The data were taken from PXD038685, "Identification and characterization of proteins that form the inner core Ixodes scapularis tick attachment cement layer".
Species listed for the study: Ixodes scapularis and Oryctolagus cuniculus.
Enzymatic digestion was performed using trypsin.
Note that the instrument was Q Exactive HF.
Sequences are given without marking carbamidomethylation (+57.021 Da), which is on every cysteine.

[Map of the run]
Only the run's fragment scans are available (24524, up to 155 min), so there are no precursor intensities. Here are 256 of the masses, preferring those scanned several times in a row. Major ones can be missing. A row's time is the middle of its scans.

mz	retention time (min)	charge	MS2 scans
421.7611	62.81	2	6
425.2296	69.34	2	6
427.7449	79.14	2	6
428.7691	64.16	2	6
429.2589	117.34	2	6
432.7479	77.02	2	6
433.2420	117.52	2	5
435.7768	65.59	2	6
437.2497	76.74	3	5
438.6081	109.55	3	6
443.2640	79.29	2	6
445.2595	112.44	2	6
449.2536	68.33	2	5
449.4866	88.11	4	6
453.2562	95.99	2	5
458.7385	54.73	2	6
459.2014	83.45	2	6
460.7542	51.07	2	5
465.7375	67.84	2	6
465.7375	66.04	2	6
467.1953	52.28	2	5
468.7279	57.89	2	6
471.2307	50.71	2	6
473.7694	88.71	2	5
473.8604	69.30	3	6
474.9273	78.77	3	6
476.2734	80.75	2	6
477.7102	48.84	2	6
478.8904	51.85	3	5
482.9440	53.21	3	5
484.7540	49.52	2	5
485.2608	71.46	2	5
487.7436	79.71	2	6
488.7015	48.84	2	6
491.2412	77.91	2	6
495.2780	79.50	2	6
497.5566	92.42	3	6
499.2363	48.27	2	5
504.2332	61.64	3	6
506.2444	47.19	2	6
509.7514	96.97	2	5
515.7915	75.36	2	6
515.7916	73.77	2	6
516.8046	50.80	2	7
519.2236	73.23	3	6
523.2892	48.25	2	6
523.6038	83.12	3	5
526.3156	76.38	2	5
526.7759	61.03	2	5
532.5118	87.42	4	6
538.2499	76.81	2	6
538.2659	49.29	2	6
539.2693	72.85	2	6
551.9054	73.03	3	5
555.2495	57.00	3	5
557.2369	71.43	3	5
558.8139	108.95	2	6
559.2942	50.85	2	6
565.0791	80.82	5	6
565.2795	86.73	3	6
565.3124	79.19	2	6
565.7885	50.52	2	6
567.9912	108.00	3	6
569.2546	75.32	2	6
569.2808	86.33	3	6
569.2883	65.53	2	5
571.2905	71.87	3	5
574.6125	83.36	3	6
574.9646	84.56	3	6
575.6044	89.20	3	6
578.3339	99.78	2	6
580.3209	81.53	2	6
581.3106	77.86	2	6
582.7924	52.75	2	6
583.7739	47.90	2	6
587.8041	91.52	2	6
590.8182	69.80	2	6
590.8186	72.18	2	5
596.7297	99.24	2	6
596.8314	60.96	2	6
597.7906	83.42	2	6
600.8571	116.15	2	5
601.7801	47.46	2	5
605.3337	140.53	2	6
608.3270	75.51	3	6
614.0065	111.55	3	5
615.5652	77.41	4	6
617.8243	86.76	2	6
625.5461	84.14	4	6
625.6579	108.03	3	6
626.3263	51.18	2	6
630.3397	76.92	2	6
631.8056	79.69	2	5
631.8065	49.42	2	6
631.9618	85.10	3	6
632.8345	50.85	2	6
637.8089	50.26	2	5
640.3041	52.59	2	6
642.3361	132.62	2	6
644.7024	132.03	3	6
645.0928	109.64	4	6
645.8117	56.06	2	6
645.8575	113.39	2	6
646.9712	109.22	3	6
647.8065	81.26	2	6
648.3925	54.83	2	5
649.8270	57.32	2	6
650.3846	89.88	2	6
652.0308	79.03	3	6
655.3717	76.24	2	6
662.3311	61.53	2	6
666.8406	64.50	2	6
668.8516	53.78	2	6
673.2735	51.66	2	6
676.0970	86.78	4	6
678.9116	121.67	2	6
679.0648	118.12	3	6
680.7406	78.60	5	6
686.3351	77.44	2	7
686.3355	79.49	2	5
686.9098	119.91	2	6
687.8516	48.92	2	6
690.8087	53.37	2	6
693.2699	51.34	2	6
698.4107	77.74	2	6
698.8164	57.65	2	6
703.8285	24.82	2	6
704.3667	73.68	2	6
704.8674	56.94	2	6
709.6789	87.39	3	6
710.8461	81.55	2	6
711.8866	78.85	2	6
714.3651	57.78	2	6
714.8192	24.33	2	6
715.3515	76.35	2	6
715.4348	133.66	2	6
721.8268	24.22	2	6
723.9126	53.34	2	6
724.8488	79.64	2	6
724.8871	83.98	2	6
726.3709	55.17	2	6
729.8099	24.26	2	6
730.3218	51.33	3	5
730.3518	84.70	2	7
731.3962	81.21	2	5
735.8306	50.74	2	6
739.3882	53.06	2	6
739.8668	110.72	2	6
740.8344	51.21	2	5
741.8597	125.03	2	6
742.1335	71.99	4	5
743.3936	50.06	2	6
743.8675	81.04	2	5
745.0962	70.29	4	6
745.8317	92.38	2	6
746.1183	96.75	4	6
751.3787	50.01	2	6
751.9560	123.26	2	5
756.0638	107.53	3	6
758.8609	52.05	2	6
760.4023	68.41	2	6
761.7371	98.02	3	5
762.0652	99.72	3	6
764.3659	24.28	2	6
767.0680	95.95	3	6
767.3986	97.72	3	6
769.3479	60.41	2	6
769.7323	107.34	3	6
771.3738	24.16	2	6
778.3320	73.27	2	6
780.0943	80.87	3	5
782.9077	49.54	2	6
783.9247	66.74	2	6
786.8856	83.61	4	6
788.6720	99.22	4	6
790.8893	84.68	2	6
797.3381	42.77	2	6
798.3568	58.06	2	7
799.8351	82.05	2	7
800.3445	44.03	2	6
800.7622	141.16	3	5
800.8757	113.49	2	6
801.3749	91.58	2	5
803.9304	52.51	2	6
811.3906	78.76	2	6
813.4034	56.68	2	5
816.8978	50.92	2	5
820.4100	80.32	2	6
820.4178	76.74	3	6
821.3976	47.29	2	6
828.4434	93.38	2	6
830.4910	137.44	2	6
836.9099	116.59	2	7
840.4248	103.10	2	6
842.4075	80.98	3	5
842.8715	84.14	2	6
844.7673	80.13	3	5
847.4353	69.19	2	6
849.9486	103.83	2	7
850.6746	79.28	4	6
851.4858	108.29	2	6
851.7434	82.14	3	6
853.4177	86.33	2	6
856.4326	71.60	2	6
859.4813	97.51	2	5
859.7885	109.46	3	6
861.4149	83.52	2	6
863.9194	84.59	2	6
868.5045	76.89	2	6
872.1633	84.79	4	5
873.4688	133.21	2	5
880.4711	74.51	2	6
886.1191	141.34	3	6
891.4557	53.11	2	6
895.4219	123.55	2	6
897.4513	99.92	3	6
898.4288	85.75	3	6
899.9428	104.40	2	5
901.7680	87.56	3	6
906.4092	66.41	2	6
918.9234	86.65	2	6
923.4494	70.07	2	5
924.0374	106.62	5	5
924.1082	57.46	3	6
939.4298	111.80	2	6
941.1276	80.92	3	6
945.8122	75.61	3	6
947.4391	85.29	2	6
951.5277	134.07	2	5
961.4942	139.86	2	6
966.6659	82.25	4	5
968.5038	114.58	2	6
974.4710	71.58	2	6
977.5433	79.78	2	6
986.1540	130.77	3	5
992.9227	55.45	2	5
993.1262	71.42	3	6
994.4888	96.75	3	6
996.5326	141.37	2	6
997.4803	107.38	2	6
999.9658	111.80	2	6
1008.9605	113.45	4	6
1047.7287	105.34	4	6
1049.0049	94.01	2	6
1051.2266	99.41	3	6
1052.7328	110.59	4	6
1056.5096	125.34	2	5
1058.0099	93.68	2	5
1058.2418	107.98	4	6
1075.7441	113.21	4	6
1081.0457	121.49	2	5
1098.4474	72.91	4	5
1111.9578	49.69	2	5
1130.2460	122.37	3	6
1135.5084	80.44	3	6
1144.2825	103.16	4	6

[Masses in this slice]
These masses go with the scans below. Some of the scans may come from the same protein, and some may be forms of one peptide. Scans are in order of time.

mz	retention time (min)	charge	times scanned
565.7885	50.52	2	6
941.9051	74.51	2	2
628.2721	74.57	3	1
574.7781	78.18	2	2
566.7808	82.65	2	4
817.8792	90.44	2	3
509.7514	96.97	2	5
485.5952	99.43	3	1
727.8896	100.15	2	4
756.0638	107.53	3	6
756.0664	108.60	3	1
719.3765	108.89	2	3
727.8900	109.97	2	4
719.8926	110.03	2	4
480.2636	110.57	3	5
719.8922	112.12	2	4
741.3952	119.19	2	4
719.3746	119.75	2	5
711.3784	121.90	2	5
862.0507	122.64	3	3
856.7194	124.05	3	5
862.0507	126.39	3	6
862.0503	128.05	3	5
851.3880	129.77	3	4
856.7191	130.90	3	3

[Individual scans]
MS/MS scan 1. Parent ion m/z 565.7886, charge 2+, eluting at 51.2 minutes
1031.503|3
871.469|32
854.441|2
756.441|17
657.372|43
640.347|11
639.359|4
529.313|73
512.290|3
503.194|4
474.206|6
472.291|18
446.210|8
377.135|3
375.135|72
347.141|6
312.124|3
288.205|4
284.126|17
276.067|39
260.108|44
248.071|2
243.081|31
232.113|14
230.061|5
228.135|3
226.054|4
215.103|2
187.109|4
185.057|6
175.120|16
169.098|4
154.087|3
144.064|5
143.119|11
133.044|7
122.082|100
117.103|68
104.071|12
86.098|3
Explained peaks: 529.313 y5, 375.135 b3, 260.108 b2, 657.372 y6, 276.067 internal CD, 871.469 y8, 472.291 y4, 756.441 y7, 175.120 y1, 232.113 a2, 640.347 y6-17, 446.210 a4, 133.044 imm C(cam), 347.141 a3, 474.206 b4, 503.194 internal CDVQ, 639.359 y6-18, 187.109 internal DV-28, 288.205 y2, 228.135 internal VQ, 1031.503 y9, 86.098 imm L/I, 512.290 y5-17, 215.103 internal DV, 854.441 y8-17, 248.071 internal CD-28
Shortlist:
1. VCDVQGPSIR (0.99)
Protein: Putative vitellogenin-1 (A0A4D5RGV6)

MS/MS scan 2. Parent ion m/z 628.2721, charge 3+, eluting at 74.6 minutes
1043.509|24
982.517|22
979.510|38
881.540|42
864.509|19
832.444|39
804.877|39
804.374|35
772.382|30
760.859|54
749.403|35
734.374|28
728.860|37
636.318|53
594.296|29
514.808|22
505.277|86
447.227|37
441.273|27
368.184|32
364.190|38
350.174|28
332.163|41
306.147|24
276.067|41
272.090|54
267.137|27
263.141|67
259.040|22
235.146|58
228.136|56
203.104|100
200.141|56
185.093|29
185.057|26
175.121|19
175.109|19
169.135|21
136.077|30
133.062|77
Explained peaks: 505.277 y5, 760.859 y13^2+, 636.318 y6, 276.067 b2, 804.877 y14^2+ isotope, 832.444 y8-64, 979.510 y9-64, 728.860 y13-64^2+, 804.374 y14^2+, 749.403 y7, 1043.509 y9, 175.121 y1
Shortlist:
1. DCSPNEHFM(ox)IMGATTR (0.90)
Protein: Putative vitellogenin-1 (A0A4D5RGV6)

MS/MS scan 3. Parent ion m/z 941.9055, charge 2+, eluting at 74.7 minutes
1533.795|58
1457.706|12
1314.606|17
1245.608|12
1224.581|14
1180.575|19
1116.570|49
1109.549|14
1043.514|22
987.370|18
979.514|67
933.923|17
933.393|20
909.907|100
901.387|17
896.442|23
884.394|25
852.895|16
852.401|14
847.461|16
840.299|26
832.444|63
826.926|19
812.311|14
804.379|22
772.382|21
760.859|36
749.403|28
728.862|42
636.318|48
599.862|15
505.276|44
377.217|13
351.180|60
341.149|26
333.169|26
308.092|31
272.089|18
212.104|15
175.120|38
Same neutral mass as scan 2, in a different charge state and at about the same time. Shared peaks include scan 2's y1, y5, y6, y7, y9, y13^2+ and y14^2+.
Explained peaks: 909.907 prec-64^2+, 979.514 y9-64, 832.444 y8-64, 1116.570 y10-64, 636.318 y6, 505.276 y5, 728.862 y13-64^2+, 175.120 y1, 760.859 y13^2+, 749.403 y7, 840.299 b7, 341.149 internal PNE, 884.394 y15^2+, 896.442 y8, 804.379 y14^2+, 1043.514 y9, 933.393 prec-17^2+, 1180.575 y10, 987.370 b8, 812.311 a7, 377.217 y3, 1245.608 y11-64
Shortlist:
1. DCSPNEHFM(ox)IMGATTR (0.99)
Protein: Putative vitellogenin-1 (A0A4D5RGV6)

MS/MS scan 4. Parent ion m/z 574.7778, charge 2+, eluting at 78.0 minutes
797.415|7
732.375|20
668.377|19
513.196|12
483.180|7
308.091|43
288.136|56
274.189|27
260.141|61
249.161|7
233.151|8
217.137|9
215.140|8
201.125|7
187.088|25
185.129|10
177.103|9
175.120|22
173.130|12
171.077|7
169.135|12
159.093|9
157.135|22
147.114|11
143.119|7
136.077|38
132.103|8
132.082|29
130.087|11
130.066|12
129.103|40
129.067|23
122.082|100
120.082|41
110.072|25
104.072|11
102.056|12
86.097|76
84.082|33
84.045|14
Explained peaks: 260.141 a2, 288.136 b2, 274.189 y2, 175.120 y1, 732.375 y6, 668.377 y6-64, 84.045 imm E-18, 102.056 imm E, 159.093 imm W, 797.415 y7-64
Shortlist:
1. TWEPVM(ox)DVR (0.98)
Protein: Putative vitellogenin-1 (A0A4D5RGV6)

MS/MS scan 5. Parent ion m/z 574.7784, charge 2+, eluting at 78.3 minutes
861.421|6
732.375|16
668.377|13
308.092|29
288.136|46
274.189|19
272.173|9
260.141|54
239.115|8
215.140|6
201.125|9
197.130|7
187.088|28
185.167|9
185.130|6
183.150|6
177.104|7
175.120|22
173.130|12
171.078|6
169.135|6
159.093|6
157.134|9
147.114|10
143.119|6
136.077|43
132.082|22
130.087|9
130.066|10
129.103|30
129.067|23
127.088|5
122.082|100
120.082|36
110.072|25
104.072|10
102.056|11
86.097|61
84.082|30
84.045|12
Same precursor as scan 4 and at about the same time. Shared peaks include that scan's b2, y1, y2 and y6.
Explained peaks: 260.141 a2, 288.136 b2, 175.120 y1, 274.189 y2, 732.375 y6, 668.377 y6-64, 84.045 imm E-18, 102.056 imm E, 861.421 y7, 159.093 imm W
Shortlist:
1. TWEPVM(ox)DVR (0.99)
Protein: Putative vitellogenin-1 (A0A4D5RGV6)

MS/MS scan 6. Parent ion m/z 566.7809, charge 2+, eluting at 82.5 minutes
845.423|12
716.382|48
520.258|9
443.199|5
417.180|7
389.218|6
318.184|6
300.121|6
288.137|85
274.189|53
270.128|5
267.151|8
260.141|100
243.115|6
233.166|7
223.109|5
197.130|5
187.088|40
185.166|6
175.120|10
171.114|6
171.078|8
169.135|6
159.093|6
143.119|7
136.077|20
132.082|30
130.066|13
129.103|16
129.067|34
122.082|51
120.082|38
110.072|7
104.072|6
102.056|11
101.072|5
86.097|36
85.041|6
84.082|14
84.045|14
Compared with scan 4, the neutral mass is about 15.99 Da lighter. Recurring here: that scan's b2, y1 and y2. Moved by the same mass: scan 4's y6 to 716.382.
Explained peaks: 260.141 a2, 288.137 b2, 274.189 y2, 716.382 y6, 84.045 imm E-18, 845.423 y7, 102.056 imm E, 175.120 y1, 520.258 y4, 417.180 b3, 159.093 imm W, 169.135 internal PV-28, 389.218 y3, 197.130 internal PV, 443.199 internal PVMD, 270.128 b2-18
Shortlist:
1. TWEPVMDVR (0.99)
Protein: Putative vitellogenin-1 (A0A4D5RGV6)

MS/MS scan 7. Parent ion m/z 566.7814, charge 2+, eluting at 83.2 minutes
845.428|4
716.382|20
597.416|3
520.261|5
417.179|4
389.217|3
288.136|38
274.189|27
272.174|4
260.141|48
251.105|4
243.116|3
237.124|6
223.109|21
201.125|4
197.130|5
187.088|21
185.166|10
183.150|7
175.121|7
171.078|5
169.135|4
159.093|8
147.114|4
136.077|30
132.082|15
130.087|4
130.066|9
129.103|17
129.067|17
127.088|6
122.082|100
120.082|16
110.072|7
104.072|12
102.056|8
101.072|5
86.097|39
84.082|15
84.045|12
The same precursor as scan 6. Shared peaks include scan 6's b2, b3, y1, y2, y3, y4, y6 and y7.
Explained peaks: 260.141 a2, 288.136 b2, 274.189 y2, 716.382 y6, 84.045 imm E-18, 159.093 imm W, 102.056 imm E, 175.121 y1, 520.261 y4, 845.428 y7, 417.179 b3, 389.217 y3
Shortlist:
1. TWEPVMDVR (0.99)
Protein: Putative vitellogenin-1 (A0A4D5RGV6)

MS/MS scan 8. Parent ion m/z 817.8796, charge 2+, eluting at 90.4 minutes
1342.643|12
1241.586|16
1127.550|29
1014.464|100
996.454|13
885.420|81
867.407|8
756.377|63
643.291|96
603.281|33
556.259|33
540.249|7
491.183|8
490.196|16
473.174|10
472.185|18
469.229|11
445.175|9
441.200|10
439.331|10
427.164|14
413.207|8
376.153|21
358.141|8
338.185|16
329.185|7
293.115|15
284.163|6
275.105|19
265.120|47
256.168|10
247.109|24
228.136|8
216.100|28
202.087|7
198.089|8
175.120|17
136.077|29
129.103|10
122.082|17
Explained peaks: 1014.464 y8, 643.291 y5, 885.420 y7, 756.377 y6, 265.120 a2, 603.281 b5-18, 556.259 y4, 1127.550 y9, 136.077 imm Y, 216.100 internal TN, 376.153 b3-18, 275.105 b2-18, 175.120 y1, 338.185 y2, 490.196 b4-18, 1241.586 y10, 293.115 b2, 996.454 y8-18, 1342.643 y11, 469.229 y3, 491.183 b4-17, 867.407 y7-18, 228.136 internal NL, 198.089 internal TN-18, 329.185 internal TNL
Shortlist:
1. EYTNLEEISSMYR (0.99)
Protein: Putative vitellogenin-1 (A0A4D5RGV6)

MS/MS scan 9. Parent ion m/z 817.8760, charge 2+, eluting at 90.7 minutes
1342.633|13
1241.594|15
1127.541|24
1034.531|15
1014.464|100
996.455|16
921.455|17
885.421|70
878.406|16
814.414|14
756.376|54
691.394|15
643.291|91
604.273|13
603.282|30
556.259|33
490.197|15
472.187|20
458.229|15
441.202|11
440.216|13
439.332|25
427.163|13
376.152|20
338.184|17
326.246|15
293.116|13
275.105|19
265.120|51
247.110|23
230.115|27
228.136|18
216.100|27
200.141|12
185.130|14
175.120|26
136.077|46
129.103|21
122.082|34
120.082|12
Same precursor as scan 8 and at about the same time. Recurring here: that scan's y4, y5, y6, y7, y8, y9, y10 and y11.
Explained peaks: 1014.464 y8, 643.291 y5, 885.421 y7, 756.376 y6, 265.120 a2, 136.077 imm Y, 556.259 y4, 603.282 b5-18, 216.100 internal TN, 175.120 y1, 1127.541 y9, 376.152 b3-18, 275.105 b2-18, 228.136 internal NL, 338.184 y2, 996.455 y8-18, 458.229 internal TNLE, 1241.594 y10, 490.197 b4-18, 1342.633 y11, 293.116 b2, 200.141 internal NL-28
Shortlist:
1. EYTNLEEISSMYR (0.99)
Protein: Putative vitellogenin-1 (A0A4D5RGV6)

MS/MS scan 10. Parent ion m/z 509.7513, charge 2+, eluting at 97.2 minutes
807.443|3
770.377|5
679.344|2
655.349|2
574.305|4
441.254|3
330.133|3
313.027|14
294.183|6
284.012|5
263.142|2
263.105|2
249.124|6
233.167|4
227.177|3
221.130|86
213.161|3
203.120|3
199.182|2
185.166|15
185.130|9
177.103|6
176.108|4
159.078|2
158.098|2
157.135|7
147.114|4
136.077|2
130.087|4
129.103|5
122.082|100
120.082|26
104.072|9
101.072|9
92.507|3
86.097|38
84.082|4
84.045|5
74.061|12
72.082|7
Explained peaks: 221.130 a2, 120.082 imm F, 74.061 a1, 72.082 imm V, 294.183 y2, 249.124 b2, 770.377 y6, 129.103 y1-18, 147.114 y1, 84.082 imm K-17, 130.087 y1-17, 441.254 y3, 330.133 internal DDV, 655.349 y5
Shortlist:
1. TFDDVFFK (0.99)
Protein: Putative vitellogenin-1 (A0A4D5RGV6)

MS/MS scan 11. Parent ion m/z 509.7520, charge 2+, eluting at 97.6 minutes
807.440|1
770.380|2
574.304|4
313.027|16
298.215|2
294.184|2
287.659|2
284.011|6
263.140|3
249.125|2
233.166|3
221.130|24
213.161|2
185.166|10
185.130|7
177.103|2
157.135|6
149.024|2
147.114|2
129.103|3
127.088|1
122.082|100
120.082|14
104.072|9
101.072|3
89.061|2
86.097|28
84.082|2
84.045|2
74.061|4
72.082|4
Same precursor as scan 10 and at about the same time. Recurring here: scan 10's b2, y1, y2 and y6.
Explained peaks: 221.130 a2, 120.082 imm F, 72.082 imm V, 74.061 a1, 129.103 y1-18, 294.184 y2, 249.125 b2, 770.380 y6, 84.082 imm K-17, 147.114 y1
Shortlist:
1. TFDDVFFK (0.90)
Protein: Putative vitellogenin-1 (A0A4D5RGV6)

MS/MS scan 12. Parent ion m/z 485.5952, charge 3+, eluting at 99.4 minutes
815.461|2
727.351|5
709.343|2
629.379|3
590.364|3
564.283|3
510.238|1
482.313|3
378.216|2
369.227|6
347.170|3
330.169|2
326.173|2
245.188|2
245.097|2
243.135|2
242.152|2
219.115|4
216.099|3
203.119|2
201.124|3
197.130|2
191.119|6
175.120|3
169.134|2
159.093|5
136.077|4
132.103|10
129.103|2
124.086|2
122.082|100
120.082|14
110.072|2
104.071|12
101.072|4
Explained peaks: 120.082 imm F, 369.227 y3, 159.093 imm W, 101.072 a1, 482.313 y4, 175.120 y1, 629.379 y5, 378.216 b4-18, 815.461 y6
Shortlist:
1. QAPVPM(ox)WFIPPR (0.90)
Protein: Putative vitellogenin-1 (A0A4D5RGV6)

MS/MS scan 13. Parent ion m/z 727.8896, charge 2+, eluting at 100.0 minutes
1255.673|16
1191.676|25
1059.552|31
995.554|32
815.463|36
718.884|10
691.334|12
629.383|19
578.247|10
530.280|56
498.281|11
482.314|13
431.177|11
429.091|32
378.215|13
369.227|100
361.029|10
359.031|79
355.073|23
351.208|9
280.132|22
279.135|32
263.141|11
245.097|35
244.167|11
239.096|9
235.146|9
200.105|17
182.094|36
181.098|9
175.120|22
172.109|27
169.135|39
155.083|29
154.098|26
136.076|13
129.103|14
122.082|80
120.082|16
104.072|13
Same neutral mass as scan 12, in a different charge state. Recurring here: that scan's y1, y3, y4, y5 and y6.
Explained peaks: 369.227 y3, 530.280 y8^2+, 815.463 y6, 182.094 b2-18, 245.097 internal PM(ox), 995.554 y8-64, 1059.552 y8, 172.109 a2, 1191.676 y10-64, 280.132 b3-17, 175.120 y1, 629.383 y5, 200.105 b2, 120.082 imm F, 1255.673 y10, 482.314 y4, 378.215 b4-18, 691.334 internal PM(ox)WFI, 498.281 y8-64^2+, 431.177 internal PM(ox)W, 718.884 prec-18^2+, 578.247 internal PM(ox)WF
Shortlist:
1. QAPVPM(ox)WFIPPR (0.99)
Protein: Putative vitellogenin-1 (A0A4D5RGV6)

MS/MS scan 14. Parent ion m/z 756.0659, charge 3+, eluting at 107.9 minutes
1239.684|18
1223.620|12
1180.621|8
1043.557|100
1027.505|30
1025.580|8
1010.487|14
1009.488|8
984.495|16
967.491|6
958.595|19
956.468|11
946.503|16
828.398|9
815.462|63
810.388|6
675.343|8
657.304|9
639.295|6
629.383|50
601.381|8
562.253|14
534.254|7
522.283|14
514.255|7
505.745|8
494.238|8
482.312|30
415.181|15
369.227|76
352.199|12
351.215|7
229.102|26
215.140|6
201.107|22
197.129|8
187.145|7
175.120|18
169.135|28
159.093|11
Against scan 13, the neutral mass is about 811.41 Da heavier. The peaks in common include that scan's y1, y3, y4, y5 and y6.
Explained peaks: 1043.557 y8, 369.227 y3, 815.462 y6, 629.383 y5, 1027.505 b8, 482.312 y4, 169.135 internal PV-28, 229.102 internal PM, 201.107 internal PM-28, 175.120 y1, 1239.684 y10, 946.503 y7, 415.181 internal PMW, 562.253 internal PMWF, 522.283 y8^2+, 352.199 y3-17, 1223.620 b10, 159.093 imm W, 956.468 b7, 657.304 b5, 828.398 b6, 1009.488 b8-18, 197.129 internal PV, 505.745 b8-17^2+, 494.238 b4, 514.255 b8^2+, 351.215 y3-18, 639.295 b5-18, 810.388 b6-18
Shortlist:
1. ENIHYK(carb)QAPVPMWFIPPR (0.90)
Protein: Putative vitellogenin-1 (A0A4D5RGV6)

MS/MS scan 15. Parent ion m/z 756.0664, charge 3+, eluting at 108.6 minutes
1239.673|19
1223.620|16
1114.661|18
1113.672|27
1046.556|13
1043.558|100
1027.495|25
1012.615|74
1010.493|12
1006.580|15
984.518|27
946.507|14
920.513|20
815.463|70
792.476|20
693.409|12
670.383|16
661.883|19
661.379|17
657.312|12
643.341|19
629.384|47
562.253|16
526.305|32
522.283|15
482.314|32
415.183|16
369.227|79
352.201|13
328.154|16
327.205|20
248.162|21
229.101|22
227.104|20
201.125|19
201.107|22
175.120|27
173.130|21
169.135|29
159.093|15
Same precursor as scan 14. Shared peaks include that scan's y3, y4, y5, y6, y7, y8, y8^2+ and y10.
Explained peaks: 1043.558 y8, 369.227 y3, 815.463 y6, 629.384 y5, 482.314 y4, 175.120 y1, 1027.495 b8, 229.101 internal PM, 201.107 internal PM-28, 1239.673 y10, 1223.620 b10, 562.253 internal PMWF, 415.183 internal PMW, 159.093 imm W, 522.283 y8^2+, 946.507 y7, 352.201 y3-17, 1046.556 b17^2+, 657.312 b5, 1010.493 b8-17
Shortlist:
1. ENIHYK(carb)QAPVPMWFIPPR (0.75)
2. (carb)-ENIHYKQAPVPMWFIPPR (0.10)
Same sequence; the site is what is uncertain.
Protein: Putative vitellogenin-1 (A0A4D5RGV6)

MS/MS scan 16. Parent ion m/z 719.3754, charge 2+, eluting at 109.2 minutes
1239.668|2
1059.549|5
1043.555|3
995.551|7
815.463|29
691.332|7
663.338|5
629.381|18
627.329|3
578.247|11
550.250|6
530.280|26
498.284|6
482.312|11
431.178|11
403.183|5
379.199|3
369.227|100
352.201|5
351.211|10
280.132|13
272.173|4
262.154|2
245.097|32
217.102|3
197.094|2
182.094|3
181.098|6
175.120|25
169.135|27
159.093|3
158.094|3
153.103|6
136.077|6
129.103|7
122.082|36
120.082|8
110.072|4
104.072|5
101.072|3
Against scan 12, the neutral mass is about 17.03 Da lighter. Shared peaks include scan 12's y1, y3, y4, y5 and y6.
Explained peaks: 369.227 y3, 245.097 internal PM(ox), 815.463 y6, 530.280 y8^2+, 175.120 y1, 629.381 y5, 280.132 b3, 482.312 y4, 431.178 internal PM(ox)W, 578.247 internal PM(ox)WF, 120.082 imm F, 995.551 y8-64, 691.332 internal PM(ox)WFI, 498.284 y8-64^2+, 1059.549 y8, 352.201 y3-17, 272.173 y2, 159.093 imm W, 379.199 b4, 101.072 imm Q, 158.094 y1-17, 217.102 internal PM(ox)-28
Shortlist:
1. (pyro)-QAPVPM(ox)WFIPPR (0.99)
Protein: Putative vitellogenin-1 (A0A4D5RGV6)

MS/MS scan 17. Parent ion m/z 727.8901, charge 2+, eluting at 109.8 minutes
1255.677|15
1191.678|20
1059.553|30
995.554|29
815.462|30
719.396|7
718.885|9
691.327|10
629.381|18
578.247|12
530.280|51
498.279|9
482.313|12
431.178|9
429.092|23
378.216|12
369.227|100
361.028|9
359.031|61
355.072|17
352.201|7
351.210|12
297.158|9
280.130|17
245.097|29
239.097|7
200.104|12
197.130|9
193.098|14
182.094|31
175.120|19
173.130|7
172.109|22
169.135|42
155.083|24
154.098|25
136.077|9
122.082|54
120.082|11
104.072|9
Same precursor as scan 13, but 10 min later. Recurring here: scan 13's y1, y3, y4, y5, y6, y8, y8^2+ and y10.
Explained peaks: 369.227 y3, 530.280 y8^2+, 169.135 internal PV-28, 182.094 b2-18, 815.462 y6, 1059.553 y8, 245.097 internal PM(ox), 995.554 y8-64, 172.109 a2, 1191.678 y10-64, 175.120 y1, 629.381 y5, 280.130 b3-17, 1255.677 y10, 578.247 internal PM(ox)WF, 482.313 y4, 200.104 b2, 378.216 b4-18, 120.082 imm F, 498.279 y8-64^2+, 197.130 internal PV, 431.178 internal PM(ox)W, 718.885 prec-18^2+, 297.158 b3, 352.201 y3-17
Shortlist:
1. QAPVPM(ox)WFIPPR (0.99)
Protein: Putative vitellogenin-1 (A0A4D5RGV6)

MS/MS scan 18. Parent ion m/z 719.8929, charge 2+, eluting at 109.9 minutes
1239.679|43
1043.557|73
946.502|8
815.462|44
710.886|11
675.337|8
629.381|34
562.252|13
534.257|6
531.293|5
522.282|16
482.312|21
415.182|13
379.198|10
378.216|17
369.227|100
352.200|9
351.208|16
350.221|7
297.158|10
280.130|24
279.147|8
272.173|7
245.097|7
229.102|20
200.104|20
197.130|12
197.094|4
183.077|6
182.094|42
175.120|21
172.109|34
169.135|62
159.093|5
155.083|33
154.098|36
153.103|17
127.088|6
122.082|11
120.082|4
Relative to scan 12, this peptide measures about 15.99 Da lighter. The peaks in common include that scan's y1, y3, y4, y5 and y6.
Explained peaks: 369.227 y3, 1043.557 y8, 169.135 internal PV-28, 815.462 y6, 1239.679 y10, 182.094 b2-18, 629.381 y5, 172.109 a2, 280.130 b3-17, 175.120 y1, 482.312 y4, 229.102 internal PM, 200.104 b2, 378.216 b4-18, 522.282 y8^2+, 562.252 internal PMWF, 415.182 internal PMW, 197.130 internal PV, 710.886 prec-18^2+, 297.158 b3, 379.198 b4-17, 352.200 y3-17, 675.337 internal PMWFI, 279.147 b3-18, 946.502 y7, 272.173 y2, 183.077 b2-17, 159.093 imm W, 120.082 imm F
Shortlist:
1. QAPVPMWFIPPR (0.99)
Protein: Putative vitellogenin-1 (A0A4D5RGV6)

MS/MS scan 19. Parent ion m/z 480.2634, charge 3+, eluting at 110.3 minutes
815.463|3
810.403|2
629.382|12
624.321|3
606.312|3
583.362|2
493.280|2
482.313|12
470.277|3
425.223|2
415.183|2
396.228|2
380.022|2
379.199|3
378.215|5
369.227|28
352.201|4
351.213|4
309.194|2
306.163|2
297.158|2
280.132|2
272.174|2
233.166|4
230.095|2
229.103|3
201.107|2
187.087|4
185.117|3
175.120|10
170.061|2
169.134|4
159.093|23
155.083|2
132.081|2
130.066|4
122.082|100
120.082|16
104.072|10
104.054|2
The same neutral mass as scan 18, at another charge and at about the same time. Recurring here: scan 18's b3, y1, y2, y3, y4, y5 and y6.
Explained peaks: 369.227 y3, 159.093 imm W, 120.082 imm F, 629.382 y5, 482.313 y4, 175.120 y1, 378.215 b4-18, 352.201 y3-17, 606.312 b6-18, 185.117 y3^2+, 815.463 y6, 379.199 b4-17, 229.103 internal PM, 624.321 b6, 272.174 y2, 415.183 internal PMW, 201.107 internal PM-28, 396.228 b4, 104.054 imm M, 425.223 internal PVPM, 280.132 b3-17, 297.158 b3, 810.403 b7, 493.280 b5
Shortlist:
1. QAPVPMWFIPPR (0.99)
Protein: Putative vitellogenin-1 (A0A4D5RGV6)

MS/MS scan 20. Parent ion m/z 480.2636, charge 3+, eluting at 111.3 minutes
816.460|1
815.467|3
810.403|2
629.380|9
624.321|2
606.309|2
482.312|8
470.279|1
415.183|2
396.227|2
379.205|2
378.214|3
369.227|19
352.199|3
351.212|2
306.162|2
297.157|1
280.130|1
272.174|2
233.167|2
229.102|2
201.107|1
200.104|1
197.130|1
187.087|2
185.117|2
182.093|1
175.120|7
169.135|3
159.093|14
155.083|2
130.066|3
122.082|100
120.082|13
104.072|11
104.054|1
Same precursor as scan 19. Recurring here: that scan's b7, y1, y2, y3, y3^2+, y4, y5 and y6.
Explained peaks: 369.227 y3, 159.093 imm W, 120.082 imm F, 629.380 y5, 482.312 y4, 175.120 y1, 378.214 b4-18, 352.199 y3-17, 815.467 y6, 169.135 internal PV-28, 606.309 b6-18, 229.102 internal PM, 185.117 y3^2+, 396.227 b4, 624.321 b6, 272.174 y2, 415.183 internal PMW, 810.403 b7, 104.054 imm M, 182.093 b2-18, 297.157 b3, 201.107 internal PM-28, 280.130 b3-17, 197.130 internal PV, 200.104 b2
Shortlist:
1. QAPVPMWFIPPR (0.99)
Protein: Putative vitellogenin-1 (A0A4D5RGV6)

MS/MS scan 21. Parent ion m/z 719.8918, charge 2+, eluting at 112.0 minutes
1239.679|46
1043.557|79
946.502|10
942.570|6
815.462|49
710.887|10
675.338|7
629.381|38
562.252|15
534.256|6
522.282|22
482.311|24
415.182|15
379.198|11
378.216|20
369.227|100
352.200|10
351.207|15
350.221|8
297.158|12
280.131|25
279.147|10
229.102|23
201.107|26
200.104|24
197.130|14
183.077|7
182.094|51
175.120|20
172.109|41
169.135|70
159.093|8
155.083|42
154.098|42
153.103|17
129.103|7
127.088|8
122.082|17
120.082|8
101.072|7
The same neutral mass as scan 20, in a different charge state. Recurring here: that scan's b2, b3, y1, y3, y4, y5 and y6.
Explained peaks: 369.227 y3, 1043.557 y8, 169.135 internal PV-28, 182.094 b2-18, 815.462 y6, 1239.679 y10, 172.109 a2, 629.381 y5, 201.107 internal PM-28, 280.131 b3-17, 200.104 b2, 482.311 y4, 229.102 internal PM, 522.282 y8^2+, 175.120 y1, 378.216 b4-18, 562.252 internal PMWF, 415.182 internal PMW, 197.130 internal PV, 297.158 b3, 379.198 b4-17, 279.147 b3-18, 710.887 prec-18^2+, 352.200 y3-17, 946.502 y7, 159.093 imm W, 120.082 imm F, 183.077 b2-17, 675.338 internal PMWFI, 101.072 a1
Shortlist:
1. QAPVPMWFIPPR (0.99)
Protein: Putative vitellogenin-1 (A0A4D5RGV6)

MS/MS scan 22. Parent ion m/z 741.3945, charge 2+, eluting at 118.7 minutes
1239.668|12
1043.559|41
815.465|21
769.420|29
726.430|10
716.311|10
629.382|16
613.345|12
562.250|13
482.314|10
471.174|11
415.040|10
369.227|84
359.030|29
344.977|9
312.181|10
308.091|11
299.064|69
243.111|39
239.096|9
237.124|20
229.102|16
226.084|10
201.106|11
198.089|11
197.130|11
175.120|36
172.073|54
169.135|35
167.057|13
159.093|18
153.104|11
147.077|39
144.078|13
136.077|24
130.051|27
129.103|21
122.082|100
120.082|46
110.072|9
Compared with scan 18, the neutral mass is about 43.00 Da heavier. Recurring here: that scan's y1, y3, y4, y5, y6 and y8. Shifted by that mass: scan 18's b2 to 243.111.
Explained peaks: 369.227 y3, 172.073 b1, 120.082 imm F, 1043.559 y8, 243.111 b2, 175.120 y1, 169.135 internal PV-28, 815.465 y6, 159.093 imm W, 629.382 y5, 229.102 internal PM, 144.078 a1, 562.250 internal PMWF, 197.130 internal PV, 201.106 internal PM-28, 482.314 y4, 226.084 b2-17
Shortlist:
1. (carb)-QAPVPMWFIPPR (0.90)
Protein: Putative vitellogenin-1 (A0A4D5RGV6)

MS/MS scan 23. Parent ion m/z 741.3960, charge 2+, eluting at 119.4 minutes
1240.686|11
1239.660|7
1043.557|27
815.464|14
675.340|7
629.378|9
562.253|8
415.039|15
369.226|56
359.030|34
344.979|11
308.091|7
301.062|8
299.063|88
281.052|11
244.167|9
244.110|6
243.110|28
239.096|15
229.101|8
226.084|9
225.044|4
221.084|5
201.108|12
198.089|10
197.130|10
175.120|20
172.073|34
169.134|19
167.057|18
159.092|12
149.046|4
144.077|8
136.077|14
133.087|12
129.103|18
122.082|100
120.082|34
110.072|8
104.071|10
The same precursor as scan 22. Shared peaks include that scan's b1, b2, y1, y3, y5, y6 and y8.
Explained peaks: 369.226 y3, 172.073 b1, 120.082 imm F, 243.110 b2, 1043.557 y8, 175.120 y1, 815.464 y6, 159.092 imm W, 629.378 y5, 226.084 b2-17, 144.077 a1, 562.253 internal PMWF, 675.340 internal PMWFI
Shortlist:
1. (carb)-QAPVPMWFIPPR (0.90)
Protein: Putative vitellogenin-1 (A0A4D5RGV6)

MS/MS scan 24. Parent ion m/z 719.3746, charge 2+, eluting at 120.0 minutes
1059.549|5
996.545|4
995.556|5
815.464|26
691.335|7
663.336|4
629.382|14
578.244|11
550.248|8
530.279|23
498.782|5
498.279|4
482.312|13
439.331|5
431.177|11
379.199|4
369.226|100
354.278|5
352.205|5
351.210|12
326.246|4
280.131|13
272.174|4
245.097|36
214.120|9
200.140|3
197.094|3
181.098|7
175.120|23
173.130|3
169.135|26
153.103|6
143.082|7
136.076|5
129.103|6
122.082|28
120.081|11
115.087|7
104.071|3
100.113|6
Same precursor as scan 16, but 11 min later. The peaks in common include that scan's y1, y2, y3, y4, y5, y6, y8 and y8^2+.
Explained peaks: 369.226 y3, 245.097 internal PM(ox), 815.464 y6, 530.279 y8^2+, 175.120 y1, 629.382 y5, 482.312 y4, 280.131 b3, 431.177 internal PM(ox)W, 578.244 internal PM(ox)WF, 120.081 imm F, 691.335 internal PM(ox)WFI, 995.556 y8-64, 1059.549 y8, 352.205 y3-17, 272.174 y2, 498.279 y8-64^2+, 379.199 b4
Shortlist:
1. (pyro)-QAPVPM(ox)WFIPPR (0.99)
Protein: Putative vitellogenin-1 (A0A4D5RGV6)

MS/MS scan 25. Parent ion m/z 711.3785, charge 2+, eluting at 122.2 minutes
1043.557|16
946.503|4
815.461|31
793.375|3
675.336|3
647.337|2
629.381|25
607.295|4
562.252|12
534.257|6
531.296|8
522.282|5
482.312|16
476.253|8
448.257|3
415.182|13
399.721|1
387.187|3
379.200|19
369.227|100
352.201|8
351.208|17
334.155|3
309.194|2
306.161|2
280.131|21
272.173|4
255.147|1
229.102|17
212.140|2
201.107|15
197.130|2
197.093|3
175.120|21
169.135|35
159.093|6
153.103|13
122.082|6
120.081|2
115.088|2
Against scan 24, this peptide measures about 15.99 Da lighter. Recurring here: scan 24's b3, b4, y1, y2, y3, y4, y5 and y6. Shifted by that mass, divided by the ion's charge: that scan's y8 to 1043.557, y8^2+ to 522.282.
Explained peaks: 369.227 y3, 169.135 internal PV-28, 815.461 y6, 629.381 y5, 175.120 y1, 280.131 b3, 379.200 b4, 351.208 a4, 229.102 internal PM, 1043.557 y8, 482.312 y4, 201.107 internal PM-28, 415.182 internal PMW, 562.252 internal PMWF, 476.253 b5, 352.201 y3-17, 159.093 imm W, 522.282 y8^2+, 607.295 b6, 272.173 y2, 946.503 y7, 675.336 internal PMWFI, 793.375 b7, 448.257 a5, 334.155 internal WF, 197.130 internal PV, 306.161 internal WF-28, 120.081 imm F, 255.147 y2-17, 399.721 y6-17^2+
Shortlist:
1. (pyro)-QAPVPMWFIPPR (0.99)
Protein: Putative vitellogenin-1 (A0A4D5RGV6)

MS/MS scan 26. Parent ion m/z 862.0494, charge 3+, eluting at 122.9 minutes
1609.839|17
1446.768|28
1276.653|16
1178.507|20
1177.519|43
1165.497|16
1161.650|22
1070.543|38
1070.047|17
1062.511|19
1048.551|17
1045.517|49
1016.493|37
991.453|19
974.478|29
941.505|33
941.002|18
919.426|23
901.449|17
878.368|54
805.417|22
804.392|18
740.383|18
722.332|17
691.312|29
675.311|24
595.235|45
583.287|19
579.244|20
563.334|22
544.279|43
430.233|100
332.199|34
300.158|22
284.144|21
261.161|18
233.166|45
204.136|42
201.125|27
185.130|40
Explained peaks: 430.233 y4, 878.368 b6, 595.235 b4, 544.279 y5, 1177.519 b9, 204.136 y2, 691.312 y6, 919.426 y8, 300.158 internal LAD, 583.287 internal PWLAD, 991.453 b7, 804.392 y7, 1165.497 y10
Shortlist:
1. HM(ox)YFPWLADIEDMDIM(ox)NPEGK (0.98)
Protein: Putative vitellogenin-1 (A0A4D5RGV6) (or a close relative)

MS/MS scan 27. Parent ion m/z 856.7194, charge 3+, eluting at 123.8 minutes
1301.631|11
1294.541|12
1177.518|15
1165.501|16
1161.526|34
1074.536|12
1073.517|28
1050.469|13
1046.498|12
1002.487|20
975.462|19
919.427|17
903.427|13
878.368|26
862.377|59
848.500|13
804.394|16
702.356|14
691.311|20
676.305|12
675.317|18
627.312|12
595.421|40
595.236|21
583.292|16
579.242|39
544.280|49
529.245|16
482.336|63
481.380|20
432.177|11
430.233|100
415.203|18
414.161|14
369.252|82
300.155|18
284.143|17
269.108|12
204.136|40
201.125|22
Compared with scan 26, this peptide measures about 15.99 Da lighter. The peaks in common include that scan's y2, y4, y5, y6, y7, y8 and y10. Moved by the same mass: that scan's b4 to 579.242, b6 to 862.377, b7 to 975.462, b9 to 1161.526.
Explained peaks: 430.233 y4, 862.377 b6, 544.280 y5, 204.136 y2, 579.242 b4, 1161.526 b9, 691.311 y6, 975.462 b7, 300.155 internal LAD, 919.427 y8, 284.143 internal PW, 583.292 internal PWLAD, 1165.501 y10, 804.394 y7, 414.161 b3-18, 1050.469 y9, 627.312 y6-64, 1294.541 y11, 1046.498 b8, 269.108 b2, 432.177 b3
Shortlist:
1. HMYFPWLADIEDMDIM(ox)NPEGK (0.95)
Protein: Putative vitellogenin-1 (A0A4D5RGV6) (or a close relative)

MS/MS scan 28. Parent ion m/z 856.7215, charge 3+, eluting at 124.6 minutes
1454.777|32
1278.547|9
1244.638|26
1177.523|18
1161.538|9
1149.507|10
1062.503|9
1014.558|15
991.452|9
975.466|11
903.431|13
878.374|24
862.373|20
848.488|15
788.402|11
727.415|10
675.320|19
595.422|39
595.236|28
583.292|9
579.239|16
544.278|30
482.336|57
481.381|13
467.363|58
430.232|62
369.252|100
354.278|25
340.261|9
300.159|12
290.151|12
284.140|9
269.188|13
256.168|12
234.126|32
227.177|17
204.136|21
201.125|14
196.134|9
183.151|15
Same precursor as scan 27. A modification may sit on another residue here, which would move the fragments between the two sites. Recurring here: that scan's y2, y4 and y5.
Explained peaks: 430.232 y4, 544.278 y5, 595.236 b4, 878.374 b6, 204.136 y2, 675.320 y6, 1177.523 b9, 903.431 y8, 300.159 internal LAD, 788.402 y7, 1149.507 y10, 583.292 internal PWLAD, 991.452 b7, 1062.503 b8, 1278.547 y11
Shortlist:
1. HM(ox)YFPWLADIEDMDIMNPEGK (0.98)
Protein: Putative vitellogenin-1 (A0A4D5RGV6) (or a close relative)

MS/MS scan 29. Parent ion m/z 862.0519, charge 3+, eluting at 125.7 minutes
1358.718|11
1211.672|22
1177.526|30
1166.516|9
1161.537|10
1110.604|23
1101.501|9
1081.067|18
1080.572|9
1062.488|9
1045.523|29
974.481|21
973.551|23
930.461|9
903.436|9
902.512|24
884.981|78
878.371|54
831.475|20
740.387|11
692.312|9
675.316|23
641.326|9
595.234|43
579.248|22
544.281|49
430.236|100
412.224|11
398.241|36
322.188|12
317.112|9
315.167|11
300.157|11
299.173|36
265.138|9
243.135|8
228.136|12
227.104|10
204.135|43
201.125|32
Same precursor as scan 26, but 3 min later. A modification may sit on another residue here, which would move the fragments between the two sites. Recurring here: that scan's b4, b6, b9, y2, y4 and y5.
Explained peaks: 430.236 y4, 878.371 b6, 544.281 y5, 204.135 y2, 595.234 b4, 1177.526 b9, 675.316 y6, 300.157 internal LAD, 315.167 y3-18, 412.224 y4-18, 227.104 internal PE, 1101.501 y10-64, 903.436 y8, 1062.488 b8, 243.135 internal IE
Shortlist:
1. HM(ox)YFPWLADIEDM(ox)DIMNPEGK (0.90)
Protein: Putative vitellogenin-1 (A0A4D5RGV6) (or a close relative)

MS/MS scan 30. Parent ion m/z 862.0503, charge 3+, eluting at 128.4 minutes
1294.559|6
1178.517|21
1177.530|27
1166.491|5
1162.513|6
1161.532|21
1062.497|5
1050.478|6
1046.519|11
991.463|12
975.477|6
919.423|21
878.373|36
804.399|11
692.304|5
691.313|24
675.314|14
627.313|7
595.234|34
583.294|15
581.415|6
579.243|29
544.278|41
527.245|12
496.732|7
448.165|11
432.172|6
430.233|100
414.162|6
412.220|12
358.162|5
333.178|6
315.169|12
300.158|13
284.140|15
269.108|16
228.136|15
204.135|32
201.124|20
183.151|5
Same precursor as scan 26, but 6 min later. A modification may sit on another residue here, which would move the fragments between the two sites. Shared peaks include that scan's b7, b9, y2, y4, y5, y6, y7 and y8.
Explained peaks: 430.233 y4, 544.278 y5, 878.373 b6, 204.135 y2, 579.243 b4, 1177.530 b9, 691.313 y6, 919.423 y8, 269.108 b2, 300.158 internal LAD, 527.245 y5-17, 315.169 y3-18, 412.220 y4-18, 991.463 b7, 804.399 y7, 627.313 y6-64, 414.162 b3-18, 333.178 y3, 1050.478 y9, 1294.559 y11, 432.172 b3, 358.162 internal DIE, 1062.497 b8
Shortlist:
1. HMYFPW(ox)LADIEDMDIM(ox)NPEGK (0.55)
2. HMYFP(ox)WLADIEDMDIM(ox)NPEGK (0.30)
3. HM(ox)YFPWLADIEDMDIM(ox)NPEGK (0.15)
Same sequence; the site is what is uncertain.
Protein: Putative vitellogenin-1 (A0A4D5RGV6) (or a close relative)

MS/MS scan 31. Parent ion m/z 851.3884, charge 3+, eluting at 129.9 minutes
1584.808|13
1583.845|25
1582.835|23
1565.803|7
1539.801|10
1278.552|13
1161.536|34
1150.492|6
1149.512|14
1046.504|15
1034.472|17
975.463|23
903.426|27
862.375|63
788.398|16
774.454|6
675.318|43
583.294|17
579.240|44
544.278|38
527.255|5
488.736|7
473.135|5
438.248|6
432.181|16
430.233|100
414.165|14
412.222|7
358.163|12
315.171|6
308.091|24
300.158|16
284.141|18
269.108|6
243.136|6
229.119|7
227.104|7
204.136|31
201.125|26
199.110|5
Compared with scan 27, the neutral mass is about 15.99 Da lighter. Shared peaks include that scan's b4, b6, b7, b8, b9, y2, y4 and y5. Moved by the same mass: scan 27's y6 to 675.318, y7 to 788.398, y8 to 903.426, y9 to 1034.472, y10 to 1149.512.
Explained peaks: 430.233 y4, 862.375 b6, 579.240 b4, 675.318 y6, 544.278 y5, 1161.536 b9, 204.136 y2, 903.426 y8, 201.125 internal DI-28, 975.463 b7, 284.141 internal PW, 1034.472 y9, 583.294 internal PWLAD, 300.158 internal LAD, 788.398 y7, 1046.504 b8, 1149.512 y10, 414.165 b3-18, 1278.552 y11, 358.163 internal DIE, 227.104 internal PE, 412.222 y4-18, 229.119 internal DI, 243.136 internal IE, 315.171 y3-18, 269.108 b2, 199.110 internal PE-28, 527.255 y5-17
Shortlist:
1. HMYFPWLADIEDMDIMNPEGK (0.99)
Protein: Putative vitellogenin-1 (A0A4D5RGV6) (or a close relative)

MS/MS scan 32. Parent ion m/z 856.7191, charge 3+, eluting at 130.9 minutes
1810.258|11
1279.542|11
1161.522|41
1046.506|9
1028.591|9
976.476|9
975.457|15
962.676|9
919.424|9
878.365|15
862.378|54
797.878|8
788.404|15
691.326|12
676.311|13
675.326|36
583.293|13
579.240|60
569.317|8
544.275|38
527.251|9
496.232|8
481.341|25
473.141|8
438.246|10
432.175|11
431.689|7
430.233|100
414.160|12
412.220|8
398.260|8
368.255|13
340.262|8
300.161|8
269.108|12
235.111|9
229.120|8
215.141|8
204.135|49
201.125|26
The same precursor as scan 27, but 7 min later. A modification may sit on another residue here, which would move the fragments between the two sites. The peaks in common include that scan's b4, b6, b7, b8, b9, y2, y4 and y5.
Explained peaks: 430.233 y4, 579.240 b4, 862.378 b6, 204.135 y2, 1161.522 b9, 544.275 y5, 675.326 y6, 201.125 internal DI-28, 975.457 b7, 788.404 y7, 583.293 internal PWLAD, 414.160 b3-18, 269.108 b2, 432.175 b3, 1046.506 b8, 527.251 y5-17, 229.120 internal DI, 412.220 y4-18, 431.689 b6^2+
Shortlist:
1. HMYFPWLADIEDM(ox)DIMNPEGK (0.98)
Protein: Putative vitellogenin-1 (A0A4D5RGV6) (or a close relative)

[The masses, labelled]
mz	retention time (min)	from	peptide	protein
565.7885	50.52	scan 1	VCDVQGPSIR	Putative vitellogenin-1 (A0A4D5RGV6)
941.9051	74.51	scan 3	DCSPNEHFM(ox)IMGATTR	Putative vitellogenin-1 (A0A4D5RGV6)
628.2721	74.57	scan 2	DCSPNEHFM(ox)IMGATTR	Putative vitellogenin-1 (A0A4D5RGV6)
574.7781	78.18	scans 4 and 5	TWEPVM(ox)DVR	Putative vitellogenin-1 (A0A4D5RGV6)
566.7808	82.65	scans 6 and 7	TWEPVMDVR	Putative vitellogenin-1 (A0A4D5RGV6)
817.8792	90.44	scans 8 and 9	EYTNLEEISSMYR	Putative vitellogenin-1 (A0A4D5RGV6)
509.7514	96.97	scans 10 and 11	TFDDVFFK	Putative vitellogenin-1 (A0A4D5RGV6)
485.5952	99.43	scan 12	QAPVPM(ox)WFIPPR	Putative vitellogenin-1 (A0A4D5RGV6)
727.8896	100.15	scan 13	QAPVPM(ox)WFIPPR	Putative vitellogenin-1 (A0A4D5RGV6)
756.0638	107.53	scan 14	ENIHYK(carb)QAPVPMWFIPPR	Putative vitellogenin-1 (A0A4D5RGV6)
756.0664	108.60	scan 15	ENIHYK(carb)QAPVPMWFIPPR (site uncertain)	Putative vitellogenin-1 (A0A4D5RGV6)
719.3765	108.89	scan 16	(pyro)-QAPVPM(ox)WFIPPR	Putative vitellogenin-1 (A0A4D5RGV6)
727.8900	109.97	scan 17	QAPVPM(ox)WFIPPR	Putative vitellogenin-1 (A0A4D5RGV6)
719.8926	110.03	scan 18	QAPVPMWFIPPR	Putative vitellogenin-1 (A0A4D5RGV6)
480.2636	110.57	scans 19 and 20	QAPVPMWFIPPR	Putative vitellogenin-1 (A0A4D5RGV6)
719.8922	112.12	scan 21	QAPVPMWFIPPR	Putative vitellogenin-1 (A0A4D5RGV6)
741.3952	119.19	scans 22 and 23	(carb)-QAPVPMWFIPPR	Putative vitellogenin-1 (A0A4D5RGV6)
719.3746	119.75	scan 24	(pyro)-QAPVPM(ox)WFIPPR	Putative vitellogenin-1 (A0A4D5RGV6)
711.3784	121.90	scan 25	(pyro)-QAPVPMWFIPPR	Putative vitellogenin-1 (A0A4D5RGV6)
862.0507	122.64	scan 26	HM(ox)YFPWLADIEDMDIM(ox)NPEGK	Putative vitellogenin-1 (A0A4D5RGV6) (or a close relative)
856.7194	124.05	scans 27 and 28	HM(ox)YFPWLADIEDMDIMNPEGK	Putative vitellogenin-1 (A0A4D5RGV6) (or a close relative)
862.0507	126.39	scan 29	HM(ox)YFPWLADIEDM(ox)DIMNPEGK	Putative vitellogenin-1 (A0A4D5RGV6) (or a close relative)
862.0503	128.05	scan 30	HMYFPW(ox)LADIEDMDIM(ox)NPEGK (site uncertain)	Putative vitellogenin-1 (A0A4D5RGV6) (or a close relative)
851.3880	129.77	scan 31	HMYFPWLADIEDMDIMNPEGK	Putative vitellogenin-1 (A0A4D5RGV6) (or a close relative)
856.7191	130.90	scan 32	HMYFPWLADIEDM(ox)DIMNPEGK	Putative vitellogenin-1 (A0A4D5RGV6) (or a close relative)

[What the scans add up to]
- Scans 1, 2, 3, 4, 5, 6, 7, 8, 9, 10, 11, 12, 13, 14, 15, 16, 17, 18, 19, 20, 21, 22, 23, 24, 25, 26, 27, 28, 29, 30, 31 and 32: 8 peptides of Putative vitellogenin-1 (A0A4D5RGV6). These scans cover residues 1321-1341, 1350-1358, 1364-1381, 1387-1399, 1402-1419 and 1432-1447 of its 1693 residues. 1 of the peptides could also come from a close relative.